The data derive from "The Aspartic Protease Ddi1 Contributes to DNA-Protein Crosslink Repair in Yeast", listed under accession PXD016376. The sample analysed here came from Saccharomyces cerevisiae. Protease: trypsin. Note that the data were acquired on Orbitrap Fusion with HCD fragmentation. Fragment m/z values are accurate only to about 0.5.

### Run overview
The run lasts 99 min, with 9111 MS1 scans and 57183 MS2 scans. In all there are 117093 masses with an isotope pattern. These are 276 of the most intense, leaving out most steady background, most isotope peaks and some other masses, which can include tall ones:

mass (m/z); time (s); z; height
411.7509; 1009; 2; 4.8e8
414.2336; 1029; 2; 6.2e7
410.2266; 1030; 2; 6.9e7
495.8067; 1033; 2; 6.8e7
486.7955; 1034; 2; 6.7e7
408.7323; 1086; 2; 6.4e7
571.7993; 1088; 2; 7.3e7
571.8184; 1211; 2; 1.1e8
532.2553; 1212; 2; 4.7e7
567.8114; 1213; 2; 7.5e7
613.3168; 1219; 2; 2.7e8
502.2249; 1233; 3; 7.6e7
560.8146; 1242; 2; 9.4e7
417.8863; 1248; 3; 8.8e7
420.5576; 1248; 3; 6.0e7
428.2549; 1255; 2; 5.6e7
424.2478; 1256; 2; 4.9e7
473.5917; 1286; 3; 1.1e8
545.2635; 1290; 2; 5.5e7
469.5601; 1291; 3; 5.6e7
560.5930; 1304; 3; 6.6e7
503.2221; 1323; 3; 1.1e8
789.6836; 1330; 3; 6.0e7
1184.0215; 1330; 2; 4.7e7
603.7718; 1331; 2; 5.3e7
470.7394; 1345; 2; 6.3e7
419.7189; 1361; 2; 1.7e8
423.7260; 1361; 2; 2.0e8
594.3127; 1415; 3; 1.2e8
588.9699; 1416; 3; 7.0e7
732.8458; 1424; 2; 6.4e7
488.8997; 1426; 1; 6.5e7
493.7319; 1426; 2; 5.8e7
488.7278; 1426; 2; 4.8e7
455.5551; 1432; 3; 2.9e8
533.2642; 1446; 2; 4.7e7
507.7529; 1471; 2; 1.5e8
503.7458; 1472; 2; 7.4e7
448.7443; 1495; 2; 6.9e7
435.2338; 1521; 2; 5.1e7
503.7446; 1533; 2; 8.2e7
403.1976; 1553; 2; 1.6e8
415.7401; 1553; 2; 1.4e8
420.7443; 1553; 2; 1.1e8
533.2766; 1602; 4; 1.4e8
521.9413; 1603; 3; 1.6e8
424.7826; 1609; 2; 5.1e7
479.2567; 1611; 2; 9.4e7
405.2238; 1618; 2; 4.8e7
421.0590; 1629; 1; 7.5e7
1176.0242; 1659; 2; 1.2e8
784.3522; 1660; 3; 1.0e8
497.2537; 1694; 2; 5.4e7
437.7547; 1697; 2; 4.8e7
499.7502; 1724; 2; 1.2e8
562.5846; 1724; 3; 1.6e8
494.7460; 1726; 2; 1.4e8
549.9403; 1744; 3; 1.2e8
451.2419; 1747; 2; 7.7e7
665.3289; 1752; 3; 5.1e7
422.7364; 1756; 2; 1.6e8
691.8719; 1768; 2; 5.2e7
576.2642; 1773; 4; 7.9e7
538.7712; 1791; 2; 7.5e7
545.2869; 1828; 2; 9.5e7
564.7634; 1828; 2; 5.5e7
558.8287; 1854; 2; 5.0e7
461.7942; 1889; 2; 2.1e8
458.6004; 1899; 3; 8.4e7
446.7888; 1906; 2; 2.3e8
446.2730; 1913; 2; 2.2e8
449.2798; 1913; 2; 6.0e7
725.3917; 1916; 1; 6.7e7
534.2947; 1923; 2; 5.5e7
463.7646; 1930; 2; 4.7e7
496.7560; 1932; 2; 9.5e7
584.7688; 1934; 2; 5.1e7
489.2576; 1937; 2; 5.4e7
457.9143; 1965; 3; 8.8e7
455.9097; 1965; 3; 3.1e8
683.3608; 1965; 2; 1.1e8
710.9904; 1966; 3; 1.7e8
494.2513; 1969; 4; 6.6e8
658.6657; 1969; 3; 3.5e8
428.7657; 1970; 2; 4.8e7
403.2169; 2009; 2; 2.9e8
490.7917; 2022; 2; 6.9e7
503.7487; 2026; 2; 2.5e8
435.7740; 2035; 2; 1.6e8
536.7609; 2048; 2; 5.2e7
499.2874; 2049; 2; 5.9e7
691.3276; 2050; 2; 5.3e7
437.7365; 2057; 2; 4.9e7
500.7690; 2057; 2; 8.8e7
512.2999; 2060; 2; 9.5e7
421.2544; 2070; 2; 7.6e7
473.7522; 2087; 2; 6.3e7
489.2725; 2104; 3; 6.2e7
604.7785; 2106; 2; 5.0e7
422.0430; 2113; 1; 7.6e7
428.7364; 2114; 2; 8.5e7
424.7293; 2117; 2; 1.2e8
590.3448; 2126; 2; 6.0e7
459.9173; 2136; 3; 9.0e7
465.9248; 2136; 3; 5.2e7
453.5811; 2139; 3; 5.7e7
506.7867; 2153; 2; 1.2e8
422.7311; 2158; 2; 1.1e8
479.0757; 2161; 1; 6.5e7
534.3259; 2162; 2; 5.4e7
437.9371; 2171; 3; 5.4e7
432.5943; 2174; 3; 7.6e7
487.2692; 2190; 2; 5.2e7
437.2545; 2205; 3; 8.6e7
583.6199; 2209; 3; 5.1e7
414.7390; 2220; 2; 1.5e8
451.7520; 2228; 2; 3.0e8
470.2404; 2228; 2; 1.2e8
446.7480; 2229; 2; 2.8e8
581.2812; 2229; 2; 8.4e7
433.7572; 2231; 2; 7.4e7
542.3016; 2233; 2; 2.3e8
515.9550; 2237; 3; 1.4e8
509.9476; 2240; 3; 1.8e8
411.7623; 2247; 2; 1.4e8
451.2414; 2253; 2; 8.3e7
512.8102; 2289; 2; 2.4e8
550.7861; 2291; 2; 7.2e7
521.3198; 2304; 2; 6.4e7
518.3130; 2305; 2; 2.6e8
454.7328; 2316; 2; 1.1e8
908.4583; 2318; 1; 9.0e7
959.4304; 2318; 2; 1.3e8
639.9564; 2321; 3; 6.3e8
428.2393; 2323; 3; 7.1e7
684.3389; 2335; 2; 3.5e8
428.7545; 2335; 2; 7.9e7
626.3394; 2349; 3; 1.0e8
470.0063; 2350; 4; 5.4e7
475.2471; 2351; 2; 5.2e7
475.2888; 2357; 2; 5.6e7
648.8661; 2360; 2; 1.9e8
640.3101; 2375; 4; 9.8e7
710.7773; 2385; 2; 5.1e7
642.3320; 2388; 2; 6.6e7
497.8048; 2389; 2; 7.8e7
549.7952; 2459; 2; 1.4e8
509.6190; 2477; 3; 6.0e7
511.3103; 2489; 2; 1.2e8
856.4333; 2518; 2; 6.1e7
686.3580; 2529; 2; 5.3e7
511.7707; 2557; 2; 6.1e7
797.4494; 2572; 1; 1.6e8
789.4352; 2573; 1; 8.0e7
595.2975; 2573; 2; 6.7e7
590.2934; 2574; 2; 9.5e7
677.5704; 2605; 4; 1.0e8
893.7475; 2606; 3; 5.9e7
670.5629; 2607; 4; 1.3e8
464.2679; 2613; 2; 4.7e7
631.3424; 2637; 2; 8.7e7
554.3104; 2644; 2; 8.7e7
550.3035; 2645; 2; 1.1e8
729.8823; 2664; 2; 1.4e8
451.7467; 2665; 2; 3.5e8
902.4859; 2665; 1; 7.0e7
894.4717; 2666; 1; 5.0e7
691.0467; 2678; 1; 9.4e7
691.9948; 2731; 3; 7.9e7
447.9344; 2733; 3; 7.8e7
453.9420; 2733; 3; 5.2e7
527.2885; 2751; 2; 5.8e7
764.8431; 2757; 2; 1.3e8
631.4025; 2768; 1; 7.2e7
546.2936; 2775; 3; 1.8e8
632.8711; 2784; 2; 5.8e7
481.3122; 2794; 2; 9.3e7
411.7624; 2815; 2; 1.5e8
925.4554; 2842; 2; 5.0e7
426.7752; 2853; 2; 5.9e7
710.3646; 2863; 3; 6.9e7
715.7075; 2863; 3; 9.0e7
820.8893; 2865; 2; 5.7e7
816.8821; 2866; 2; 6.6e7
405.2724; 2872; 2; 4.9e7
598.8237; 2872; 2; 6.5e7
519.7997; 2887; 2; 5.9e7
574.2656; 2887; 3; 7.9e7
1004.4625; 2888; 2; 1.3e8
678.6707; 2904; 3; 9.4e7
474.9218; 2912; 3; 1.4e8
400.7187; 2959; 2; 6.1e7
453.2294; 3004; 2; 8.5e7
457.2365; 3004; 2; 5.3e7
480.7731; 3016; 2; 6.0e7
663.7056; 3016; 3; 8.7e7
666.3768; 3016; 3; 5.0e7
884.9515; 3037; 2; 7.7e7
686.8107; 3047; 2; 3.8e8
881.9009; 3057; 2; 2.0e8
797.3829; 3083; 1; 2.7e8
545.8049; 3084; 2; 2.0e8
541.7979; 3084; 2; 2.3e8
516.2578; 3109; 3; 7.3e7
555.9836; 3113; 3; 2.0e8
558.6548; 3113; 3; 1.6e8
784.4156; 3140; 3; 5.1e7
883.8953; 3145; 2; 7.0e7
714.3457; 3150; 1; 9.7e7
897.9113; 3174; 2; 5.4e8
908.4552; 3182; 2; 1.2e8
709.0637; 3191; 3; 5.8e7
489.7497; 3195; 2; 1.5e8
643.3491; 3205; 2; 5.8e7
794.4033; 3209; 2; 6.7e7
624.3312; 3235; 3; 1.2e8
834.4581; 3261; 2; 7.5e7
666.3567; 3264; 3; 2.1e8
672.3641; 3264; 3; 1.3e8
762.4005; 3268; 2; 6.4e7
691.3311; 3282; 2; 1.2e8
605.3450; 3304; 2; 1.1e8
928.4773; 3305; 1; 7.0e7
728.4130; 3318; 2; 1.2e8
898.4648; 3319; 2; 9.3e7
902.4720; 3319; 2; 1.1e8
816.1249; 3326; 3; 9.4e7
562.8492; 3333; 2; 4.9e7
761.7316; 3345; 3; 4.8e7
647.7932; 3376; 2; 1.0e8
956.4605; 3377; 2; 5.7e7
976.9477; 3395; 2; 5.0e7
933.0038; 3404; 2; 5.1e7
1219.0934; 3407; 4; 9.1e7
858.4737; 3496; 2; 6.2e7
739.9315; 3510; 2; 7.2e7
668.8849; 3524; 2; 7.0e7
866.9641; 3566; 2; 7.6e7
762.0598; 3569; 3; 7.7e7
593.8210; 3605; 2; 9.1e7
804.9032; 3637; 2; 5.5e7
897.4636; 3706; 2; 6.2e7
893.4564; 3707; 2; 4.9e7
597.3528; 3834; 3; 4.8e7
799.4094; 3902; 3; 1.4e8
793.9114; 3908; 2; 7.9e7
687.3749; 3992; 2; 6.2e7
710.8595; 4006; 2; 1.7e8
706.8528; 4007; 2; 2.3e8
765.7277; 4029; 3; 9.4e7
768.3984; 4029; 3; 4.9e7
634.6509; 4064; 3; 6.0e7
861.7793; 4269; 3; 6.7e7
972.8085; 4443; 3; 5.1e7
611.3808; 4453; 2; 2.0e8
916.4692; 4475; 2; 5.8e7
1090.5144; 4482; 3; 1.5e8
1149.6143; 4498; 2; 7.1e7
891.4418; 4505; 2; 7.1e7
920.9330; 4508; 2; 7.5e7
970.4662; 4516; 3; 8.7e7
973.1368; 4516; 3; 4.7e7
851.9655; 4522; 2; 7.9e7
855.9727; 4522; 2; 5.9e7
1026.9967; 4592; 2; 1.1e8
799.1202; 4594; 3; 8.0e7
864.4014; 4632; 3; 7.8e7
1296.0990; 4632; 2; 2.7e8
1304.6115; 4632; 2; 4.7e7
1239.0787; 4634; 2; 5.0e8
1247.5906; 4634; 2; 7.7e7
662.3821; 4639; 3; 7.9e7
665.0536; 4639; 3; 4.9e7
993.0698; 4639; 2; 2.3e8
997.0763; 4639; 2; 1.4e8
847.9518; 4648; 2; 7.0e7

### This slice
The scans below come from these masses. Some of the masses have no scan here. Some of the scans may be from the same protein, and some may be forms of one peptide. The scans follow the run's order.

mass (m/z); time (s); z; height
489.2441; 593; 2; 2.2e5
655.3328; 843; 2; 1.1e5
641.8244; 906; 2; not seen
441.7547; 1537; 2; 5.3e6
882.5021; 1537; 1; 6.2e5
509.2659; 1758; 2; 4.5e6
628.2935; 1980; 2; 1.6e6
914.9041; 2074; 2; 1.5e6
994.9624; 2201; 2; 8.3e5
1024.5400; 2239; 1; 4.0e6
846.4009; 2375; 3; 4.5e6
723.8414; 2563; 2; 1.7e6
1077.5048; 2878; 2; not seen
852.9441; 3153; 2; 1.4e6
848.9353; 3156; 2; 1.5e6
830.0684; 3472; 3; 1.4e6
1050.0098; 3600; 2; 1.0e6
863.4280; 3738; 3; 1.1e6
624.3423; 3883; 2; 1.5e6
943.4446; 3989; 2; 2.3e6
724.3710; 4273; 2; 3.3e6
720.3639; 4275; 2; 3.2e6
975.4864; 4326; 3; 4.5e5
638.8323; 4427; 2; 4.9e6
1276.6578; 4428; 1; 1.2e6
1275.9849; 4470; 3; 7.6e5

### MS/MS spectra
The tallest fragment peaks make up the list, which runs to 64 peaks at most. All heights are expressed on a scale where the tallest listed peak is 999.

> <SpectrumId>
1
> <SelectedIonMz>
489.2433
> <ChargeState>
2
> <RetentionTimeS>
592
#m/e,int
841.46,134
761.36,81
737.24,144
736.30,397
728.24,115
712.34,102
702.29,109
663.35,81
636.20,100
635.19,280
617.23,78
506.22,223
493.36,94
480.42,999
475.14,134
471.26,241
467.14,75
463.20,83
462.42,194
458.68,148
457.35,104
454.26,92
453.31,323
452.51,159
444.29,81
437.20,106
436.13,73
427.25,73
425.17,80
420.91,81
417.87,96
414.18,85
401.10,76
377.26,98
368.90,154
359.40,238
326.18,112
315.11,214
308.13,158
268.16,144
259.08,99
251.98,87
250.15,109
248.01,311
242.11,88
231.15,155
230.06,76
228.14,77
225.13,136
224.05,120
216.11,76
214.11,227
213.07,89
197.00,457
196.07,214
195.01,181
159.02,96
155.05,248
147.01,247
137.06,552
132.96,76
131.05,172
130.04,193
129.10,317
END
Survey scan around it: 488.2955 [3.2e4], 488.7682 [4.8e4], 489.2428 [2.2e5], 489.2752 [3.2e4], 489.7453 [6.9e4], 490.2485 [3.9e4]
Peptide: QLTEEETK
Confidence: very high, 99%
From: 60S ribosome subunit biogenesis protein NIP7 (NIP7, Q08962)
Identified fragments: 147.01 y1+, 248.01 y2+, 377.26 y3+, 506.22 y4+, 635.19 y5+, 736.30 y6+, 425.17 y7++, 242.11 b2+, 129.10 y1-H2O+, 230.06 y2-H2O+, 617.23 y5-H2O+, 224.05 b2-H2O+, 225.13 b2-NH3+, 326.18 b3-NH3+, 214.11 a2+, 315.11 a3+, 480.42 precursor-H2O++, 636.20 y5+ isotope, 737.24 y6+ isotope

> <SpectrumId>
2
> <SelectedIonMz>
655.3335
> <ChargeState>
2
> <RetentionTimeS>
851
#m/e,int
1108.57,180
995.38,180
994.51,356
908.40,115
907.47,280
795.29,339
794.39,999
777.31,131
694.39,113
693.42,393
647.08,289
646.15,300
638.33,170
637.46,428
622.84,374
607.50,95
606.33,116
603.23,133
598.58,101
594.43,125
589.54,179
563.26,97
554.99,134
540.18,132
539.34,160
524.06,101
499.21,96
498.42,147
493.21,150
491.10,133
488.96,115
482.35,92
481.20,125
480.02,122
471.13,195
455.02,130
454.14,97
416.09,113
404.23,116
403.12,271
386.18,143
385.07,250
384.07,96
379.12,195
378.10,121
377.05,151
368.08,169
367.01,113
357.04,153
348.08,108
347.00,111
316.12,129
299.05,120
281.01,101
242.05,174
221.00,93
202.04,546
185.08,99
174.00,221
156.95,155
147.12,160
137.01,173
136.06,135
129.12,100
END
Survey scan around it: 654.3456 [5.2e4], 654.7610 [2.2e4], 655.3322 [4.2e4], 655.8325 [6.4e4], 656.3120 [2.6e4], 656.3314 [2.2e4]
Peptide: NSNSITSLNHSK[Label:13C(6)15N(2)]
Confidence: very high, 99%
From: NET1-associated nuclear protein 1 (NAN1, Q02931)
Identified fragments: 242.05 y2+, 379.12 y3+, 493.21 y4+, 606.33 y5+, 693.42 y6+, 794.39 y7+, 907.47 y8+, 994.51 y9+, 1108.57 y10+, 554.99 y10++, 202.04 b2+, 316.12 b3+, 403.12 b4+, 137.01 y1-H2O+, 185.08 b2-NH3+, 299.05 b3-NH3+, 385.07 b4-H2O+, 174.00 a2+, 646.15 precursor-H2O++, 694.39 y6+ isotope, 795.29 y7+ isotope, 908.40 y8+ isotope, 995.38 y9+ isotope

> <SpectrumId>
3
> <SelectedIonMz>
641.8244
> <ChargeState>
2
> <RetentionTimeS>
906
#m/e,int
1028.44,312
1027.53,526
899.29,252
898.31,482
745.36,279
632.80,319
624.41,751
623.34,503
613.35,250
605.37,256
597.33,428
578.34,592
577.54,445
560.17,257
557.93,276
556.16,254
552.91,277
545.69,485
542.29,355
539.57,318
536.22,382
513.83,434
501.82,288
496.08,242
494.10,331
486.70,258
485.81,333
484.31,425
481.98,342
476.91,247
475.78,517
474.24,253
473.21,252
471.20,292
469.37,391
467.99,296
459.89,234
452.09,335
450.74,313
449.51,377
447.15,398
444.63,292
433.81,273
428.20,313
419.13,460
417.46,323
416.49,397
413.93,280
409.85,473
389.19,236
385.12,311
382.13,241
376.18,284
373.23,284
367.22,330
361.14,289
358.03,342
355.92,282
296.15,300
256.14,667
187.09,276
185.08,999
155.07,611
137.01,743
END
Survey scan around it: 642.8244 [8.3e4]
Peptide: MR[Label:13C(6)15N(4)]QLTEEETK[Label:13C(6)15N(2)]
Confidence: very high, 99%
From: 60S ribosome subunit biogenesis protein NIP7 (NIP7, Q08962)
Identified fragments: 155.07 y1+, 256.14 y2+, 385.12 y3+, 898.31 b7+, 1027.53 b8+, 137.01 y1-H2O+, 632.80 precursor-H2O++, 899.29 b7+ isotope, 1028.44 b8+ isotope

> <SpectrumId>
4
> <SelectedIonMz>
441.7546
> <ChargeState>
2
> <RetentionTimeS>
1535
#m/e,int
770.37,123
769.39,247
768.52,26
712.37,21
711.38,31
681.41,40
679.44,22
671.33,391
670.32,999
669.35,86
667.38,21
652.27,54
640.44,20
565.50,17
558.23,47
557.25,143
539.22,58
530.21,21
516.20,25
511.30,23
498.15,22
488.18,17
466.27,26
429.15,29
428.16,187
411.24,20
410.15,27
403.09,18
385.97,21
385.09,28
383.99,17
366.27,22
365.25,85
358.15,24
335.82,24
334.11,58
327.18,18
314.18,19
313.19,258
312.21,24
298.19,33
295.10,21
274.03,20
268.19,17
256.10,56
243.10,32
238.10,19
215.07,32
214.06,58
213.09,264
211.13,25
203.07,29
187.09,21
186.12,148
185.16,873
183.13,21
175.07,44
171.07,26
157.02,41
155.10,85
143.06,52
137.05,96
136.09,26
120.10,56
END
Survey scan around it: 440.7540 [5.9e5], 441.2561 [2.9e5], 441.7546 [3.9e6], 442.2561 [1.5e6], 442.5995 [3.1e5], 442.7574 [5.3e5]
Peptide: IVLEDGTK[Label:13C(6)15N(2)]
Confidence: very high, 99%
From: 1,3-beta-glucan synthase component FKS1 (FKS1, P38631)
Identified fragments: 155.10 y1+, 256.10 y2+, 313.19 y3+, 428.16 y4+, 557.25 y5+, 670.32 y6+, 769.39 y7+, 213.09 b2+, 137.05 y1-H2O+, 238.10 y2-H2O+, 410.15 y4-H2O+, 539.22 y5-H2O+, 652.27 y6-H2O+, 185.16 a2+, 298.19 a3+, 429.15 y4+ isotope, 558.23 y5+ isotope, 671.33 y6+ isotope, 770.37 y7+ isotope

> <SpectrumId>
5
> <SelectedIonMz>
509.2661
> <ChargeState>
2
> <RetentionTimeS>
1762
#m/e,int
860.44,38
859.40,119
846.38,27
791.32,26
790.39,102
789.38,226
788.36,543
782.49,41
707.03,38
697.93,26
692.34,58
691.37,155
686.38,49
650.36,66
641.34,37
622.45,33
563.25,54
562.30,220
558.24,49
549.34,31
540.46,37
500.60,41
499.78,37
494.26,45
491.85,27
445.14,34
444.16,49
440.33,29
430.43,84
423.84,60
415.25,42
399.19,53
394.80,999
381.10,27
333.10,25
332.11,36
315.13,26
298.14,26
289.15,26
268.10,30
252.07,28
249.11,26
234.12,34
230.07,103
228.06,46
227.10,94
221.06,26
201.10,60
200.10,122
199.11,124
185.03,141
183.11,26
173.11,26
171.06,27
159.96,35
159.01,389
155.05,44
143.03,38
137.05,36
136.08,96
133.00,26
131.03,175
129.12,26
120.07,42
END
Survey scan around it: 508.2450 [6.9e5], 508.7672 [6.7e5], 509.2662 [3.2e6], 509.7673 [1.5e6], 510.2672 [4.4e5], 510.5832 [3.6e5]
Peptide: SAAPEYTLR[Label:13C(6)15N(4)]
Confidence: very high, 99%
From: 1,3-beta-glucan synthase component FKS1 (FKS1, P38631) (or a close relative)
Identified fragments: 185.03 y1+, 298.14 y2+, 399.19 y3+, 562.30 y4+, 691.37 y5+, 788.36 y6+, 394.80 y6++, 859.40 y7+, 430.43 y7++, 159.01 b2+, 230.07 b3+, 131.03 a2+, 136.08 Y immonium, 563.25 y4+ isotope, 789.38 y6+ isotope, 860.44 y7+ isotope

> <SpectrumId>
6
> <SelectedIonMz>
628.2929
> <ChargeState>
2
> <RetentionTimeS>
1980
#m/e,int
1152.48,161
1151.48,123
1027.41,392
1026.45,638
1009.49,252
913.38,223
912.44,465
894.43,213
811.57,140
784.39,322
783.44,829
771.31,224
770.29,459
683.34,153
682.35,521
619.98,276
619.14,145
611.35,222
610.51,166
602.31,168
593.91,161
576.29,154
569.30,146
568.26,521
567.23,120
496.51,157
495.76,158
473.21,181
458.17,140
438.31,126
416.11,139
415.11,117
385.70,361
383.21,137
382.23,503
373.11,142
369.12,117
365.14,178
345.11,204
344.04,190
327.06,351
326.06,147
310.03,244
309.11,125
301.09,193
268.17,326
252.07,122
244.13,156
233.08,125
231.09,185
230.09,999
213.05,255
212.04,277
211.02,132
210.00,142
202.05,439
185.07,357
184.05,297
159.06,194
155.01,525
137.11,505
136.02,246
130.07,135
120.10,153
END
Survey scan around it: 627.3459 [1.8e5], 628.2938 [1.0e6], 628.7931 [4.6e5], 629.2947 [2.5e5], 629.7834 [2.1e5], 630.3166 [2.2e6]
Peptide: NDNETNWNLK[Label:13C(6)15N(2)]
Confidence: very high, 99%
From: NET1-associated nuclear protein 1 (NAN1, Q02931)
Identified fragments: 155.01 y1+, 268.17 y2+, 382.23 y3+, 568.26 y4+, 682.35 y5+, 783.44 y6+, 912.44 y7+, 1026.45 y8+, 230.09 b2+, 344.04 b3+, 473.21 b4+, 137.11 y1-H2O+, 894.43 y7-H2O+, 1009.49 y8-NH3+, 212.04 b2-H2O+, 326.06 b3-H2O+, 327.06 b3-NH3+, 202.05 a2+, 619.14 precursor-H2O++, 159.06 W immonium, 383.21 y3+ isotope, 569.30 y4+ isotope, 683.34 y5+ isotope, 784.39 y6+ isotope, 913.38 y7+ isotope, 1027.41 y8+ isotope

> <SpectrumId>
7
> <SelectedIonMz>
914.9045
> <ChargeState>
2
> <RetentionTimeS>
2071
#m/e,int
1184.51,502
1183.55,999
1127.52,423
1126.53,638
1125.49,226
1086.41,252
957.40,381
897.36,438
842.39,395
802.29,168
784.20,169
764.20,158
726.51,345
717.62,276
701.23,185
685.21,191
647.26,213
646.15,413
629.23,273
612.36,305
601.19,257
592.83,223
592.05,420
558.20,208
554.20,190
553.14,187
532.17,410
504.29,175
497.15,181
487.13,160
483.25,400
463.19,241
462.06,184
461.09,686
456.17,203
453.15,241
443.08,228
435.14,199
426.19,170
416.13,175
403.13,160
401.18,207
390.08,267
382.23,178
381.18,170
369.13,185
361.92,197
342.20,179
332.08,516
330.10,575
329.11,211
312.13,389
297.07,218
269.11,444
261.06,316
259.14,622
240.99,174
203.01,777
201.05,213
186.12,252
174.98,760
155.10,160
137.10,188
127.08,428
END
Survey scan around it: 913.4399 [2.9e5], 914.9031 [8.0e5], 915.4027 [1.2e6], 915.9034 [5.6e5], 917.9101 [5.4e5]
Peptide: AMEEANPEDTEETLNK[Label:13C(6)15N(2)]
Confidence: very high, 99%
From: 1,3-beta-glucan synthase component FKS1 (FKS1, P38631)
Identified fragments: 155.10 y1+, 269.11 y2+, 382.23 y3+, 483.25 y4+, 612.36 y5+, 842.39 y7+, 957.40 y8+, 1086.41 y9+, 1183.55 y10+, 203.01 b2+, 332.08 b3+, 461.09 b4+, 532.17 b5+, 646.15 b6+, 137.10 y1-H2O+, 443.08 b4-H2O+, 629.23 b6-NH3+, 174.98 a2+, 462.06 b4+ isotope, 647.26 b6+ isotope, 1184.51 y10+ isotope

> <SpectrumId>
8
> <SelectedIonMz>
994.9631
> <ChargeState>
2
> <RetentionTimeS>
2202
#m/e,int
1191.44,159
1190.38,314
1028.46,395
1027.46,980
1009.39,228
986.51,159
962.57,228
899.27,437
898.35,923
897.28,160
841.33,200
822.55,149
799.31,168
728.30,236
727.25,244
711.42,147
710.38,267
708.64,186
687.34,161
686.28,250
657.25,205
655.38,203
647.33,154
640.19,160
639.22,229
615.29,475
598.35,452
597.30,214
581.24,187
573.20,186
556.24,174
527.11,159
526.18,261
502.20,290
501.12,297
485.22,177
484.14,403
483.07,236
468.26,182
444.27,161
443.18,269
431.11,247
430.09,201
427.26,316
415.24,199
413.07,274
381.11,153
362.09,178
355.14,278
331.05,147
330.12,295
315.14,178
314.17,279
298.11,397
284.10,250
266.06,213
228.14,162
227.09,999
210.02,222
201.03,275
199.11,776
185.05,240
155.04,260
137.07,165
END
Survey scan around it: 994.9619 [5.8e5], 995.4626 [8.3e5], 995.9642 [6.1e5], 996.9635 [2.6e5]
Peptide: ILAEETAAYEGNENEAEK[Label:13C(6)15N(2)]
Confidence: very high, 99%
From: 1,3-beta-glucan synthase component FKS1 (FKS1, P38631)
Identified fragments: 155.04 y1+, 284.10 y2+, 355.14 y3+, 484.14 y4+, 598.35 y5+, 727.25 y6+, 841.33 y7+, 898.35 y8+, 1027.46 y9+, 1190.38 y10+, 227.09 b2+, 298.11 b3+, 427.26 b4+, 556.24 b5+, 657.25 b6+, 728.30 b7+, 799.31 b8+, 962.57 b9+, 137.07 y1-H2O+, 266.06 y2-H2O+, 581.24 y5-NH3+, 1009.39 y9-H2O+, 639.22 b6-H2O+, 710.38 b7-H2O+, 199.11 a2+, 485.22 y4+ isotope, 711.42 b7-H2O+ isotope, 899.27 y8+ isotope, 1028.46 y9+ isotope, 1191.44 y10+ isotope

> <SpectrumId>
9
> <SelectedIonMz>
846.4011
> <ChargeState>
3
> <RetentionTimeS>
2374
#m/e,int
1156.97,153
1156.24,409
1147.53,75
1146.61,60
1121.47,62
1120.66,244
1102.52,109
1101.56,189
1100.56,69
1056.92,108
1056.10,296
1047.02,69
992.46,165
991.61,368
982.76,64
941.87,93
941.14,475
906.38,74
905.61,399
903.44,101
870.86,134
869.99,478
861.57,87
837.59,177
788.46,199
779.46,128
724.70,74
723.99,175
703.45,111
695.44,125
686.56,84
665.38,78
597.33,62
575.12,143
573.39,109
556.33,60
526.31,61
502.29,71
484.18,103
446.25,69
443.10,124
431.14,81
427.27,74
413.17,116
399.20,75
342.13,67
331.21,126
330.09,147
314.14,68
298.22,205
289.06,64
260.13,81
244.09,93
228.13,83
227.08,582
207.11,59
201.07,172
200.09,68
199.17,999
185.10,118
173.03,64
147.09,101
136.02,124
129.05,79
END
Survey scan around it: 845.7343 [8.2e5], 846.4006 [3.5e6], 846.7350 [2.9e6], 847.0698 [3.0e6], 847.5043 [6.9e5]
Relative to scan 8, this peptide measures about 548.27 Da heavier. The peaks in common include scan 8's b2+, b3+, b4+ and b5+. Moved by the same mass: scan 8's y1+ to 703.45 (y6+ here), y3+ to 903.44 (y8+ here), y5+ to 1146.61 (y10+ here).
Peptide: ILAEETAAYEGNENEAEKEDALK
Confidence: very high, 99%
From: 1,3-beta-glucan synthase component FKS1 (FKS1, P38631)
Identified fragments: 147.09 y1+, 260.13 y2+, 446.25 y4+, 703.45 y6+, 903.44 y8+, 1146.61 y10+, 695.44 y12++, 723.99 y13++, 788.46 y14++, 869.99 y15++, 905.61 y16++, 941.14 y17++, 991.61 y18++, 1056.10 y19++, 1120.66 y20++, 1156.24 y21++, 227.08 b2+, 298.22 b3+, 427.27 b4+, 556.33 b5+, 129.05 y1-H2O+, 314.14 y3-NH3+, 779.46 y14-H2O++, 199.17 a2+, 399.20 a4+, 575.12 y5+ or b11++, 136.02 Y immonium

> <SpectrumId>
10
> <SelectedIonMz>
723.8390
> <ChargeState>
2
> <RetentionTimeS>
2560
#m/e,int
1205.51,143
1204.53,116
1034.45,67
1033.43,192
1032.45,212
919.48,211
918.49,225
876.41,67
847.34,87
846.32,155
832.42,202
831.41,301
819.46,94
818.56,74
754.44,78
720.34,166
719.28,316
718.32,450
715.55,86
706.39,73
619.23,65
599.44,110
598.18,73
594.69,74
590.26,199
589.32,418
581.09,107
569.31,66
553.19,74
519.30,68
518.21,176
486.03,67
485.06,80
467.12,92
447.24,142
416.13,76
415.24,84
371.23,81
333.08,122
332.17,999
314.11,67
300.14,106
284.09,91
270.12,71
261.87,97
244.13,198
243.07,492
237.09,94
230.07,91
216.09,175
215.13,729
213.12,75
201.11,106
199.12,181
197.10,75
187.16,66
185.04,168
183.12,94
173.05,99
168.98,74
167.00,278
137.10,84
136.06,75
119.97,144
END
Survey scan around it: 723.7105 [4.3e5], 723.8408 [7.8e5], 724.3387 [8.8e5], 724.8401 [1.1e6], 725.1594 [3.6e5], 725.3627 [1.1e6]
Peptide: IEGDNSLEAADFR[Label:13C(6)15N(4)]
Confidence: very high, 99%
From: 1,3-beta-glucan synthase component FKS1 (FKS1, P38631) (or a close relative)
Identified fragments: 185.04 y1+, 332.17 y2+, 447.24 y3+, 518.21 y4+, 589.32 y5+, 718.32 y6+, 831.41 y7+, 918.49 y8+, 1032.45 y9+, 1204.53 y11+, 243.07 b2+, 300.14 b3+, 415.24 b4+, 167.00 y1-H2O+, 314.11 y2-H2O+, 598.18 b6-H2O+, 215.13 a2+, 119.97 F immonium, 519.30 y4+ isotope, 590.26 y5+ isotope, 832.42 y7+ isotope

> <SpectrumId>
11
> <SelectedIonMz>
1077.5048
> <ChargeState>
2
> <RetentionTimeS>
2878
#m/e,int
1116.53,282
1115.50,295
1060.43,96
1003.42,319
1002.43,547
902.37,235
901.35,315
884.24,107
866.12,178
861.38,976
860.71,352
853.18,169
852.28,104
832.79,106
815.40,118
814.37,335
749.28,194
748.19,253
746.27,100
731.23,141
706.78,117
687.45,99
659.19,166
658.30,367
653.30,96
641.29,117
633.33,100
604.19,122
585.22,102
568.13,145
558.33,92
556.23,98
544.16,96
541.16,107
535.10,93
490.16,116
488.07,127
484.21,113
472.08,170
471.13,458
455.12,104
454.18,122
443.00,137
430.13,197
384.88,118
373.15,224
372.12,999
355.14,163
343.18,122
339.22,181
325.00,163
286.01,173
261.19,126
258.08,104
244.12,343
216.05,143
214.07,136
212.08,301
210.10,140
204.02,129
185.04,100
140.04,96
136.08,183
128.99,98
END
Peptide: NEQVNYQYLTSGVNNSMGK[Label:13C(6)15N(2)]
Confidence: very high, 99%
From: NET1-associated nuclear protein 1 (NAN1, Q02931)
Identified fragments: 212.08 y2+, 343.18 y3+, 430.13 y4+, 544.16 y5+, 658.30 y6+, 814.37 y8+, 901.35 y9+, 1002.43 y10+, 1115.50 y11+, 558.33 y11++, 244.12 b2+, 372.12 b3+, 471.13 b4+, 585.22 b5+, 748.19 b6+, 355.14 b3-NH3+, 454.18 b4-NH3+, 568.13 b5-NH3+, 731.23 b6-NH3+, 216.05 a2+, 136.08 Y immonium, 373.15 b3+ isotope, 472.08 b4+ isotope, 659.19 y6+ isotope, 815.40 y8+ isotope, 902.37 y9+ isotope, 1003.42 y10+ isotope

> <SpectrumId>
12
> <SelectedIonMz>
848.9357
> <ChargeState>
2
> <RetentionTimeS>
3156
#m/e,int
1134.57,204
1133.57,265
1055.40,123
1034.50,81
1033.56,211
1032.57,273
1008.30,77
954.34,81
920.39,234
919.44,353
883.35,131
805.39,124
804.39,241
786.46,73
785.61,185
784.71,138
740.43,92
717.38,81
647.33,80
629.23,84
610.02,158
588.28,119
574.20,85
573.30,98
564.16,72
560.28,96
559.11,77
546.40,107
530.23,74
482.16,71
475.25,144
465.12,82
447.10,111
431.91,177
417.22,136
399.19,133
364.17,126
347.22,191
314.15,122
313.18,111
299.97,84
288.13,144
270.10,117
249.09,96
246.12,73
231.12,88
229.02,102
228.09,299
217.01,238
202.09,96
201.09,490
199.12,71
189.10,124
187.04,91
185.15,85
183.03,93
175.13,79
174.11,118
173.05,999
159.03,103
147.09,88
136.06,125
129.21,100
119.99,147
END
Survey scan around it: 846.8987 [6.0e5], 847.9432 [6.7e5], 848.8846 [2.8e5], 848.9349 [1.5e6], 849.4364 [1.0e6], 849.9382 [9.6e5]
Peptide: TVSEFTLDSEIQTVK
Confidence: very high, 99%
From: NET1-associated nuclear protein 1 (NAN1, Q02931)
Identified fragments: 147.09 y1+, 246.12 y2+, 347.22 y3+, 475.25 y4+, 588.28 y5+, 717.38 y6+, 804.39 y7+, 919.44 y8+, 1032.57 y9+, 1133.57 y10+, 201.09 b2+, 288.13 b3+, 417.22 b4+, 564.16 b5+, 228.09 y2-H2O+, 183.03 b2-H2O+, 270.10 b3-H2O+, 399.19 b4-H2O+, 647.33 b6-H2O+, 173.05 a2+, 119.99 F immonium, 805.39 y7+ isotope, 920.39 y8+ isotope, 1033.56 y9+ isotope, 1134.57 y10+ isotope

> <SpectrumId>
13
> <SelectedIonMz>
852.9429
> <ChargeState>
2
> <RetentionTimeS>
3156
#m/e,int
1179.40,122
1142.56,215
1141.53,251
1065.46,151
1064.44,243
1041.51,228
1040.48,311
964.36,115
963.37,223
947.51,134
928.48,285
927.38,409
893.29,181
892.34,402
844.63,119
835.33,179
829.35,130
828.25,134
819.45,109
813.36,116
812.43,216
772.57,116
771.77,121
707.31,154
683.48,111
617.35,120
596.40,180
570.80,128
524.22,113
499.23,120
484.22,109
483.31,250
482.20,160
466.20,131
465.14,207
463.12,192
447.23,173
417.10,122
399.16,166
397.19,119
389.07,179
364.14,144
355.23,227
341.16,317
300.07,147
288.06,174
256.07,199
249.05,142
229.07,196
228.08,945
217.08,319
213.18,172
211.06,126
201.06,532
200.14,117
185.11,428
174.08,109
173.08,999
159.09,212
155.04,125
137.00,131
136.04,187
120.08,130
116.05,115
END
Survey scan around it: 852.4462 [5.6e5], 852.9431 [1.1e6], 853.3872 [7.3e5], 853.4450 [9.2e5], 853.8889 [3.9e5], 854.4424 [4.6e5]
Relative to scan 12, the neutral mass is about 8.01 Da heavier. The peaks in common include scan 12's b2+, b3+ and b4+. Moved by the same mass: scan 12's y1+ to 155.04, y3+ to 355.23, y4+ to 483.31, y5+ to 596.40, y7+ to 812.43.
Peptide: TVSEFTLDSEIQTVK[Label:13C(6)15N(2)]
Confidence: very high, 99%
From: NET1-associated nuclear protein 1 (NAN1, Q02931)
Identified fragments: 155.04 y1+, 355.23 y3+, 483.31 y4+, 596.40 y5+, 812.43 y7+, 927.38 y8+, 1040.48 y9+, 1141.53 y10+, 201.06 b2+, 288.06 b3+, 417.10 b4+, 707.31 y6-H2O+, 399.16 b4-H2O+, 173.08 a2+, 389.07 a4+, 120.08 F immonium, 484.22 y4+ isotope, 813.36 y7+ isotope, 928.48 y8+ isotope, 1041.51 y9+ isotope, 1142.56 y10+ isotope

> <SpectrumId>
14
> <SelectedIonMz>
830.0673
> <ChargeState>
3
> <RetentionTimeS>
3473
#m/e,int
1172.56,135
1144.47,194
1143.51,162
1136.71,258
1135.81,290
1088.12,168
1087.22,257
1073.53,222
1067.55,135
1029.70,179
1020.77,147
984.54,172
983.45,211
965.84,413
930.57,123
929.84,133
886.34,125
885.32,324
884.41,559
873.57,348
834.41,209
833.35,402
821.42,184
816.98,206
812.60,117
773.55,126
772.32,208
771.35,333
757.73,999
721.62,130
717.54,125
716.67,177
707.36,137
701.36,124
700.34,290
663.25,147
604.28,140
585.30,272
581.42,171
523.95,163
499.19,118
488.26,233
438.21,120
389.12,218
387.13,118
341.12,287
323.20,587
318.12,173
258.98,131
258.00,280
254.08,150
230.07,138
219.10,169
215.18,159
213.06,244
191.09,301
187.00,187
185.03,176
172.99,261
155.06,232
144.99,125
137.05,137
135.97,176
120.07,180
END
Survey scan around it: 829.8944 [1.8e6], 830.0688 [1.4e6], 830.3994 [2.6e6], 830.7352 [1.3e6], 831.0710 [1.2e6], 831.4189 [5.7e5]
Peptide: MSPDQALLSLHADYIGGDTANYK[Label:13C(6)15N(2)]
Confidence: very high, 99%
From: 1,3-beta-glucan synthase component FKS1 (FKS1, P38631)
Identified fragments: 155.06 y1+, 318.12 y2+, 604.28 y5+, 833.35 y8+, 816.98 y15++, 873.57 y16++, 929.84 y17++, 965.84 y18++, 1029.70 y19++, 1087.22 y20++, 1135.81 y21++, 757.73 y21+++, 219.10 b2+, 191.09 a2+, 135.97 Y immonium, 834.41 y8+ isotope

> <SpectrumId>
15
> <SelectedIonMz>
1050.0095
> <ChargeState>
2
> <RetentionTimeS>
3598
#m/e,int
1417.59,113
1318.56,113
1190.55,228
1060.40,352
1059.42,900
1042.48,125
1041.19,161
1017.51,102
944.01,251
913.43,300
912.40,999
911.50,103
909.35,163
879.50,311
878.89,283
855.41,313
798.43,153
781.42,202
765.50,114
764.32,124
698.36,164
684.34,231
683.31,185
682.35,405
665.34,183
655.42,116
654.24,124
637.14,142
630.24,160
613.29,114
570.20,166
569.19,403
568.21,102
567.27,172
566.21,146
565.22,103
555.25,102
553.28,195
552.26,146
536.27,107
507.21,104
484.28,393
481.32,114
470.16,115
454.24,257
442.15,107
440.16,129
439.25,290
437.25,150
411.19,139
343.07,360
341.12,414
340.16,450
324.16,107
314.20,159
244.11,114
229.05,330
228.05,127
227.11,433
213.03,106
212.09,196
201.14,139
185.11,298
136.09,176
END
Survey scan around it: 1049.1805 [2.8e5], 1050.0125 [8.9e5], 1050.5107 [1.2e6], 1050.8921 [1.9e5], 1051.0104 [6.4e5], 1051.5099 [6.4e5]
Peptide: VENPEIVQMFGGNAEGLER[Label:13C(6)15N(4)]
Confidence: very high, 99%
From: 1,3-beta-glucan synthase component FKS1 (FKS1, P38631)
Identified fragments: 185.11 y1+, 314.20 y2+, 484.28 y4+, 613.29 y5+, 684.34 y6+, 798.43 y7+, 855.41 y8+, 912.40 y9+, 1059.42 y10+, 1190.55 y11+, 1318.56 y12+, 1417.59 y13+, 878.89 y16++, 229.05 b2+, 343.07 b3+, 440.16 b4+, 569.19 b5+, 682.35 b6+, 781.42 b7+, 909.35 b8+, 1042.48 y10-NH3+, 552.26 b5-NH3+, 665.34 b6-NH3+, 764.32 b7-NH3+, 201.14 a2+, 654.24 a6+, 1041.19 precursor-H2O++, 570.20 b5+ isotope, 683.31 b6+ isotope, 913.43 y9+ isotope, 1060.40 y10+ isotope

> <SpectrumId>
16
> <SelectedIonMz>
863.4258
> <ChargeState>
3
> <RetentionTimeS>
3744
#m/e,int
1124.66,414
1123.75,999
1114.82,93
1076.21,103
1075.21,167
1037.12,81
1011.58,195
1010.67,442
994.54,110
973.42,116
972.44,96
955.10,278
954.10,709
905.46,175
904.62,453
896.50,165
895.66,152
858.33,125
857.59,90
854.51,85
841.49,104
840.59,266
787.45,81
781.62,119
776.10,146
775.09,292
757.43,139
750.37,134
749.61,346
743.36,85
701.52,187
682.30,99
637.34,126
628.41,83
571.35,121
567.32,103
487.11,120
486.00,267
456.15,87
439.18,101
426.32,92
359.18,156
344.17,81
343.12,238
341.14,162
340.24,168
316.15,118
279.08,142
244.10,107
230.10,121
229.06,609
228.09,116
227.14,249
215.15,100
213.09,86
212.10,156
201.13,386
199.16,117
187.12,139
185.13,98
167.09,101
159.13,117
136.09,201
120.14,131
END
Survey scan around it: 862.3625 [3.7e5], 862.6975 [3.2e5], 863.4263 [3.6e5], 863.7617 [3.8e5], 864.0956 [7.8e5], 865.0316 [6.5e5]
Compared with scan 15, this peptide measures about 489.25 Da heavier. Recurring here: scan 15's b2+, b3+ and b6+. Moved by the same mass, divided by the ion's charge: that scan's y4+ to 973.42 (y8+ here), y16++ to 1123.75 (y20++ here).
Peptide: VENPEIVQMFGGNAEGLERELEK
Confidence: high, 90%
From: 1,3-beta-glucan synthase component FKS1 (FKS1, P38631)
Identified fragments: 973.42 y8+, 701.52 y13++, 775.09 y14++, 840.59 y15++, 904.62 y16++, 954.10 y17++, 1010.67 y18++, 1075.21 y19++, 1123.75 y20++, 749.61 y20+++, 229.06 b2+, 343.12 b3+, 682.30 b6+, 201.13 a2+, 857.59 precursor-H2O+++, 120.14 F immonium

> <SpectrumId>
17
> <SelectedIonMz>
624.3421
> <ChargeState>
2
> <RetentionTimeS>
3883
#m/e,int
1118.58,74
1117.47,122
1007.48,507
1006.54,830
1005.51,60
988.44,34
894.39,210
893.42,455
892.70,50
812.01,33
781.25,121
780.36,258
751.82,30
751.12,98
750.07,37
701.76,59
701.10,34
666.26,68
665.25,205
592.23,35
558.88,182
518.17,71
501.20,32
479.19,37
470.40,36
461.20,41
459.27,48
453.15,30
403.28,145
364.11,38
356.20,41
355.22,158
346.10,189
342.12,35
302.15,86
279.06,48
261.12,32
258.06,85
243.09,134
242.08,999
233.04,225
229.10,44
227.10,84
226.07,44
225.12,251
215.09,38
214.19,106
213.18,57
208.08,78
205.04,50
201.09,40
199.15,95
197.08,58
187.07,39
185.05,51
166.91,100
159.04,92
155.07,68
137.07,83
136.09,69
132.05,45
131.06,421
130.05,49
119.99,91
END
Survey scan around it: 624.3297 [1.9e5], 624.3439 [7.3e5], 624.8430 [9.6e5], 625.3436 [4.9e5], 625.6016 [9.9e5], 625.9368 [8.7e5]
Peptide: LQILDFDTFK[Label:13C(6)15N(2)]
Confidence: very high, 99%
From: NET1-associated nuclear protein 1 (NAN1, Q02931)
Identified fragments: 155.07 y1+, 302.15 y2+, 403.28 y3+, 518.17 y4+, 665.25 y5+, 780.36 y6+, 893.42 y7+, 1006.54 y8+, 242.08 b2+, 355.22 b3+, 137.07 y1-H2O+, 501.20 y4-NH3+, 988.44 y8-H2O+, 1117.47 y9-NH3+, 558.88 y9-H2O++, 225.12 b2-NH3+, 214.19 a2+, 119.99 F immonium, 356.20 b3+ isotope, 666.26 y5+ isotope, 781.25 y6+ isotope, 894.39 y7+ isotope, 1007.48 y8+ isotope, 1118.58 y9-NH3+ isotope

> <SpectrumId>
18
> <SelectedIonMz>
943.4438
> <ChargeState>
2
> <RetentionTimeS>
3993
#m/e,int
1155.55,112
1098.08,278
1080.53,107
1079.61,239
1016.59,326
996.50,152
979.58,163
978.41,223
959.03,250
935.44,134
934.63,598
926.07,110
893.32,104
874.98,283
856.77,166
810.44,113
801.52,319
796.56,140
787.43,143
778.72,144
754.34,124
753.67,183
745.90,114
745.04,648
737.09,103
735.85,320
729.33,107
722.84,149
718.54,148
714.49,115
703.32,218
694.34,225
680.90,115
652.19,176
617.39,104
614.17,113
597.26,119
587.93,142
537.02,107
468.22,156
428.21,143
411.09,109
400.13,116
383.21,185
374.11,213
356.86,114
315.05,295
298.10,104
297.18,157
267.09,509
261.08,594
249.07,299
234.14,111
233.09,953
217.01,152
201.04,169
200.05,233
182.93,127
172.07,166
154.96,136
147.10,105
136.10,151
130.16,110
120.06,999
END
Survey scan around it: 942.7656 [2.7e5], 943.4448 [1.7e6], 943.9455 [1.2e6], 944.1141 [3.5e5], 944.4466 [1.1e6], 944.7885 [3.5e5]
Peptide: QADIGEYLRDEDTLFT
Confidence: very high, 98%
From: 60S ribosome subunit biogenesis protein NIP7 (NIP7, Q08962)
Identified fragments: 267.09 y2+, 996.50 y8+, 200.05 b2+, 315.05 b3+, 428.21 b4+, 614.17 b6+, 249.07 y2-H2O+, 978.41 y8-H2O+, 182.93 b2-NH3+, 297.18 b3-H2O+, 411.09 b4-NH3+, 468.22 b5-NH3+, 597.26 b6-NH3+, 172.07 a2+, 400.13 a4+, 934.63 precursor-H2O++, 136.10 Y immonium, 979.58 y8-H2O+ isotope

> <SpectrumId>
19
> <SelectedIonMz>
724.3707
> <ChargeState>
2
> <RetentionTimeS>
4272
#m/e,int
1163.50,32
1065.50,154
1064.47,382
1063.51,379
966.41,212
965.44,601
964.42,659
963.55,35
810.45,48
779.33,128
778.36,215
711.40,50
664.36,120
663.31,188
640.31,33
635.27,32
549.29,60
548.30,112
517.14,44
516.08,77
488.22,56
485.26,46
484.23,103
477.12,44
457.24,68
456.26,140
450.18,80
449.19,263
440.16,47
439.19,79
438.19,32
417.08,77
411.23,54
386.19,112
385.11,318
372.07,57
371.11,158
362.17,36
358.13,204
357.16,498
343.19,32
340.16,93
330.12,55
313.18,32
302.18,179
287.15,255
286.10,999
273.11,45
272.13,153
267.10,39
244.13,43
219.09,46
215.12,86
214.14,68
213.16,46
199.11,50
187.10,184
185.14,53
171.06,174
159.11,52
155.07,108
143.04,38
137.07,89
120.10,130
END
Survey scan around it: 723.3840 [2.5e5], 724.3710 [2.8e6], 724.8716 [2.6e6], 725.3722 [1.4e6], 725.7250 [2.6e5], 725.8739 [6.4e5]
Peptide: LGDVVWDDVFFK[Label:13C(6)15N(2)]
Confidence: very high, 99%
From: 1,3-beta-glucan synthase component FKS1 (FKS1, P38631)
Identified fragments: 155.07 y1+, 302.18 y2+, 449.19 y3+, 548.30 y4+, 663.31 y5+, 778.36 y6+, 964.42 y7+, 1063.51 y8+, 171.06 b2+, 286.10 b3+, 385.11 b4+, 484.23 b5+, 137.07 y1-H2O+, 143.04 a2+, 357.16 a4+, 456.26 a5+, 120.10 F immonium, 159.11 W immonium, 386.19 b4+ isotope, 450.18 y3+ isotope, 779.33 y6+ isotope

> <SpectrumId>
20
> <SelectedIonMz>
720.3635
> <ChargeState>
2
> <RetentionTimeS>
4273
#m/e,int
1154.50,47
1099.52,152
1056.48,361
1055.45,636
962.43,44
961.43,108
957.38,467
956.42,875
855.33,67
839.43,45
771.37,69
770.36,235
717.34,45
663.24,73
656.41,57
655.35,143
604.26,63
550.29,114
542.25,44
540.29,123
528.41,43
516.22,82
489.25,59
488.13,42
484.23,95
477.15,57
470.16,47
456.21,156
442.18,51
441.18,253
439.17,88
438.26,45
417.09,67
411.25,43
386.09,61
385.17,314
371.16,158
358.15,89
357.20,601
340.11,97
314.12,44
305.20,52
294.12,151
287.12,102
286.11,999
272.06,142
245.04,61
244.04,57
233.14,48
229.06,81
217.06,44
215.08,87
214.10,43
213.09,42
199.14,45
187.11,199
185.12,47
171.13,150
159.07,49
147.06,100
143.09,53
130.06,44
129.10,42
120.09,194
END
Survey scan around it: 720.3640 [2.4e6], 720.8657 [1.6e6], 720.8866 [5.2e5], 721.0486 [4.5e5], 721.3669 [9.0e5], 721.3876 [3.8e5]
Compared with scan 19, the neutral mass is about 8.01 Da lighter. Shared peaks include that scan's b2+, b3+, b4+ and b5+. Moved by the same mass: scan 19's y1+ to 147.06, y2+ to 294.12, y3+ to 441.18, y4+ to 540.29, y5+ to 655.35.
Peptide: LGDVVWDDVFFK
Confidence: very high, 99%
From: 1,3-beta-glucan synthase component FKS1 (FKS1, P38631)
Identified fragments: 147.06 y1+, 294.12 y2+, 441.18 y3+, 540.29 y4+, 655.35 y5+, 770.36 y6+, 956.42 y7+, 1055.45 y8+, 528.41 y8++, 1154.50 y9+, 171.13 b2+, 286.11 b3+, 385.17 b4+, 484.23 b5+, 129.10 y1-H2O+, 130.06 y1-NH3+, 143.09 a2+, 357.20 a4+, 456.21 a5+, 120.09 F immonium, 159.07 W immonium, 386.09 b4+ isotope, 442.18 y3+ isotope, 656.41 y5+ isotope, 771.37 y6+ isotope, 957.38 y7+ isotope, 1056.48 y8+ isotope

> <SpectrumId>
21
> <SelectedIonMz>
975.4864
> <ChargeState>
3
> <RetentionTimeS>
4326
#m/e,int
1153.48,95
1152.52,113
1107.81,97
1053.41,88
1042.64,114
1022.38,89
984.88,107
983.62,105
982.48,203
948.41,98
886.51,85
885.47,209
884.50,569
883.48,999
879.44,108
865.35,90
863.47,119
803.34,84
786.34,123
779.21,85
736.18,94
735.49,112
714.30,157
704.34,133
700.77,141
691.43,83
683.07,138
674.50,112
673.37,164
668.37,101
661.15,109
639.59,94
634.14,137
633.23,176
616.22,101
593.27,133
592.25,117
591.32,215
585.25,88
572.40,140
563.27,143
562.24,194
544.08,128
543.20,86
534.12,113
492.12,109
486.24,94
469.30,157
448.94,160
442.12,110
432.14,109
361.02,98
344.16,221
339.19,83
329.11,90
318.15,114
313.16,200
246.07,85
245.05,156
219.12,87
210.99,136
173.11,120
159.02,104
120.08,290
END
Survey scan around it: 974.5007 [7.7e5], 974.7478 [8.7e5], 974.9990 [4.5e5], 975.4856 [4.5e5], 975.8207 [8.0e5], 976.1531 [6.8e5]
Peptide: MSDDIPEHAGVIVFAMNDVPLGFGVSAK[Label:13C(6)15N(2)]
Confidence: very high, 99%
From: 60S ribosome subunit biogenesis protein NIP7 (NIP7, Q08962)
Identified fragments: 313.16 y3+, 469.30 y5+, 616.22 y6+, 673.37 y7+, 786.34 y8+, 883.48 y9+, 982.48 y10+, 219.12 b2+, 562.24 b5+, 1053.41 b10+, 1152.52 b11+, 633.23 b12++, 683.07 b13++, 120.08 F immonium, 884.50 y9+ isotope, 983.62 y10+ isotope, 1153.48 b11+ isotope

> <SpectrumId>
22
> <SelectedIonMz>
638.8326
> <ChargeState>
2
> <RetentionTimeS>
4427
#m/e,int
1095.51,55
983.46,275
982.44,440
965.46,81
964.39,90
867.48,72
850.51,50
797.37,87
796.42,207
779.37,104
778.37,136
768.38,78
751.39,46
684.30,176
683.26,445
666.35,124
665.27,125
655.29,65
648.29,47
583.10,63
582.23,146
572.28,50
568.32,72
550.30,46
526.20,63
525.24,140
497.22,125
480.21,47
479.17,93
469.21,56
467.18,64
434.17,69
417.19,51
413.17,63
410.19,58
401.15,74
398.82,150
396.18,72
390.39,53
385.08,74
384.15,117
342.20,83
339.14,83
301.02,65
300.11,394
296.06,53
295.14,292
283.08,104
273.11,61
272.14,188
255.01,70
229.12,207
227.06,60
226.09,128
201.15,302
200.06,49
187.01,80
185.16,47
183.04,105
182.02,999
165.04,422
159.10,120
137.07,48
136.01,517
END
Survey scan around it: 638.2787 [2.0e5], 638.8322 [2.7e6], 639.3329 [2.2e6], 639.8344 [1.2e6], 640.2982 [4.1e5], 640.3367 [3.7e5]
Peptide: WLTGPQLADLY
Confidence: very high, 99%
From: Enolase 1 (ENO1, P00924)
Identified fragments: 182.02 y1+, 295.14 y2+, 410.19 y3+, 300.11 b2+, 401.15 b3+, 683.26 b6+, 796.42 b7+, 867.48 b8+, 982.44 b9+, 1095.51 b10+, 165.04 y1-NH3+, 283.08 b2-NH3+, 384.15 b3-NH3+, 665.27 b6-H2O+, 778.37 b7-H2O+, 850.51 b8-NH3+, 964.39 b9-H2O+, 272.14 a2+, 655.29 a6+, 768.38 a7+, 136.01 Y immonium, 684.30 b6+ isotope, 797.37 b7+ isotope, 983.46 b9+ isotope

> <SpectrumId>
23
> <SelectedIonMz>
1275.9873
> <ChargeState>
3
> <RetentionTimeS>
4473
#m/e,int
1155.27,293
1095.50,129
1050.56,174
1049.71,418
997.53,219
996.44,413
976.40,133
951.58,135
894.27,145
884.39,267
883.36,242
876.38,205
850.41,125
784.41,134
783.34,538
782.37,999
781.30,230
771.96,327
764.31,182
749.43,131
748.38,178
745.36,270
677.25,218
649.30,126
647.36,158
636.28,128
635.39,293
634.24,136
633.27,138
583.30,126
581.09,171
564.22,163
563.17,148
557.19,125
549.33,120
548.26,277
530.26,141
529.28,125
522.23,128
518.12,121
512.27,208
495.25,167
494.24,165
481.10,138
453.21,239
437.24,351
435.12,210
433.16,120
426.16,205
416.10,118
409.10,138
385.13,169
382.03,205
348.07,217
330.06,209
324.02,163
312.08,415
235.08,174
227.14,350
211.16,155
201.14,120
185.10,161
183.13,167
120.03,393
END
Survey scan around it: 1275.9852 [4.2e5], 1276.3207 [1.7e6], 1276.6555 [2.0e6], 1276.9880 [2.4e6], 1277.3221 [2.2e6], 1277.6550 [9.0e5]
Peptide: ISFFAQSLSTPIPEPLPVDNMPTFTVLTPHYAER[Label:13C(6)15N(4)]
Confidence: high, 90%
From: 1,3-beta-glucan synthase component FKS1 (FKS1, P38631) (or a close relative)
Identified fragments: 185.10 y1+, 385.13 y3+, 782.37 y6+, 883.36 y7+, 996.44 y8+, 1095.50 y9+, 951.58 y16++, 1049.71 y18++, 201.14 b2+, 348.07 b3+, 495.25 b4+, 781.30 b7+, 677.25 b6-NH3+, 876.38 b8-H2O+, 548.26 y4+ or b5-H2O+, 764.31 b7-NH3+ or y6-H2O+, 120.03 F immonium, 783.34 y6+ isotope, 997.53 y8+ isotope

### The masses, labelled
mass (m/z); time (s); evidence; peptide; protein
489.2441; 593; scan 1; QLTEEETK; NIP7
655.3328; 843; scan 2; NSNSITSLNHSK[Label:13C(6)15N(2)]; NAN1
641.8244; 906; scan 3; MR[Label:13C(6)15N(4)]QLTEEETK[Label:13C(6)15N(2)]; NIP7
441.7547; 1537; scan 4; IVLEDGTK[Label:13C(6)15N(2)]; FKS1
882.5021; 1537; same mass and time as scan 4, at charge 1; IVLEDGTK[Label:13C(6)15N(2)]; FKS1
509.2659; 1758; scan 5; SAAPEYTLR[Label:13C(6)15N(4)]; FKS1 (or a close relative)
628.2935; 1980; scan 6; NDNETNWNLK[Label:13C(6)15N(2)]; NAN1
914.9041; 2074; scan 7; AMEEANPEDTEETLNK[Label:13C(6)15N(2)]; FKS1
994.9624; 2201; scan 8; ILAEETAAYEGNENEAEK[Label:13C(6)15N(2)]; FKS1
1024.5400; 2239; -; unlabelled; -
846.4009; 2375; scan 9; ILAEETAAYEGNENEAEKEDALK; FKS1
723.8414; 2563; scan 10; IEGDNSLEAADFR[Label:13C(6)15N(4)]; FKS1 (or a close relative)
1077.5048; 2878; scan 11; NEQVNYQYLTSGVNNSMGK[Label:13C(6)15N(2)]; NAN1
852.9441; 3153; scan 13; TVSEFTLDSEIQTVK[Label:13C(6)15N(2)]; NAN1
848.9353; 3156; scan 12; TVSEFTLDSEIQTVK; NAN1
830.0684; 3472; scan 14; MSPDQALLSLHADYIGGDTANYK[Label:13C(6)15N(2)]; FKS1
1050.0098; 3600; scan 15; VENPEIVQMFGGNAEGLER[Label:13C(6)15N(4)]; FKS1
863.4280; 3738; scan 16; VENPEIVQMFGGNAEGLERELEK; FKS1
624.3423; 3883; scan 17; LQILDFDTFK[Label:13C(6)15N(2)]; NAN1
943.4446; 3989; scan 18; QADIGEYLRDEDTLFT; NIP7
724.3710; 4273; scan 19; LGDVVWDDVFFK[Label:13C(6)15N(2)]; FKS1
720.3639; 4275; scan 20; LGDVVWDDVFFK; FKS1
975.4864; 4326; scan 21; MSDDIPEHAGVIVFAMNDVPLGFGVSAK[Label:13C(6)15N(2)]; NIP7
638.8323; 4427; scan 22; WLTGPQLADLY; ENO1
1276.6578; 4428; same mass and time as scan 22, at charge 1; WLTGPQLADLY; ENO1
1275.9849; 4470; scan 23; ISFFAQSLSTPIPEPLPVDNMPTFTVLTPHYAER[Label:13C(6)15N(4)]; FKS1 (or a close relative)

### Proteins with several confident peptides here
- Scans 1, 3, 18 and 21: 4 peptides of 60S ribosome subunit biogenesis protein NIP7 (NIP7, Q08962). These scans cover residues 1-10, 121-148 and 166-181 of its 181 residues.
- Scans 2, 6, 11, 12, 13 and 17: 5 peptides of NET1-associated nuclear protein 1 (NAN1, Q02931). These scans cover residues 410-421, 465-483, 535-544, 630-639 and 649-663 of its 896 residues.
- Scans 4, 5, 7, 8, 9, 10, 14, 15, 16, 19, 20 and 23: 11 peptides of 1,3-beta-glucan synthase component FKS1 (FKS1, P38631). These scans cover residues 200-222, 260-288, 406-413, 426-437, 819-852, 893-915, 930-938 and 970-992 of its 1876 residues. 3 of the peptides could also come from a close relative.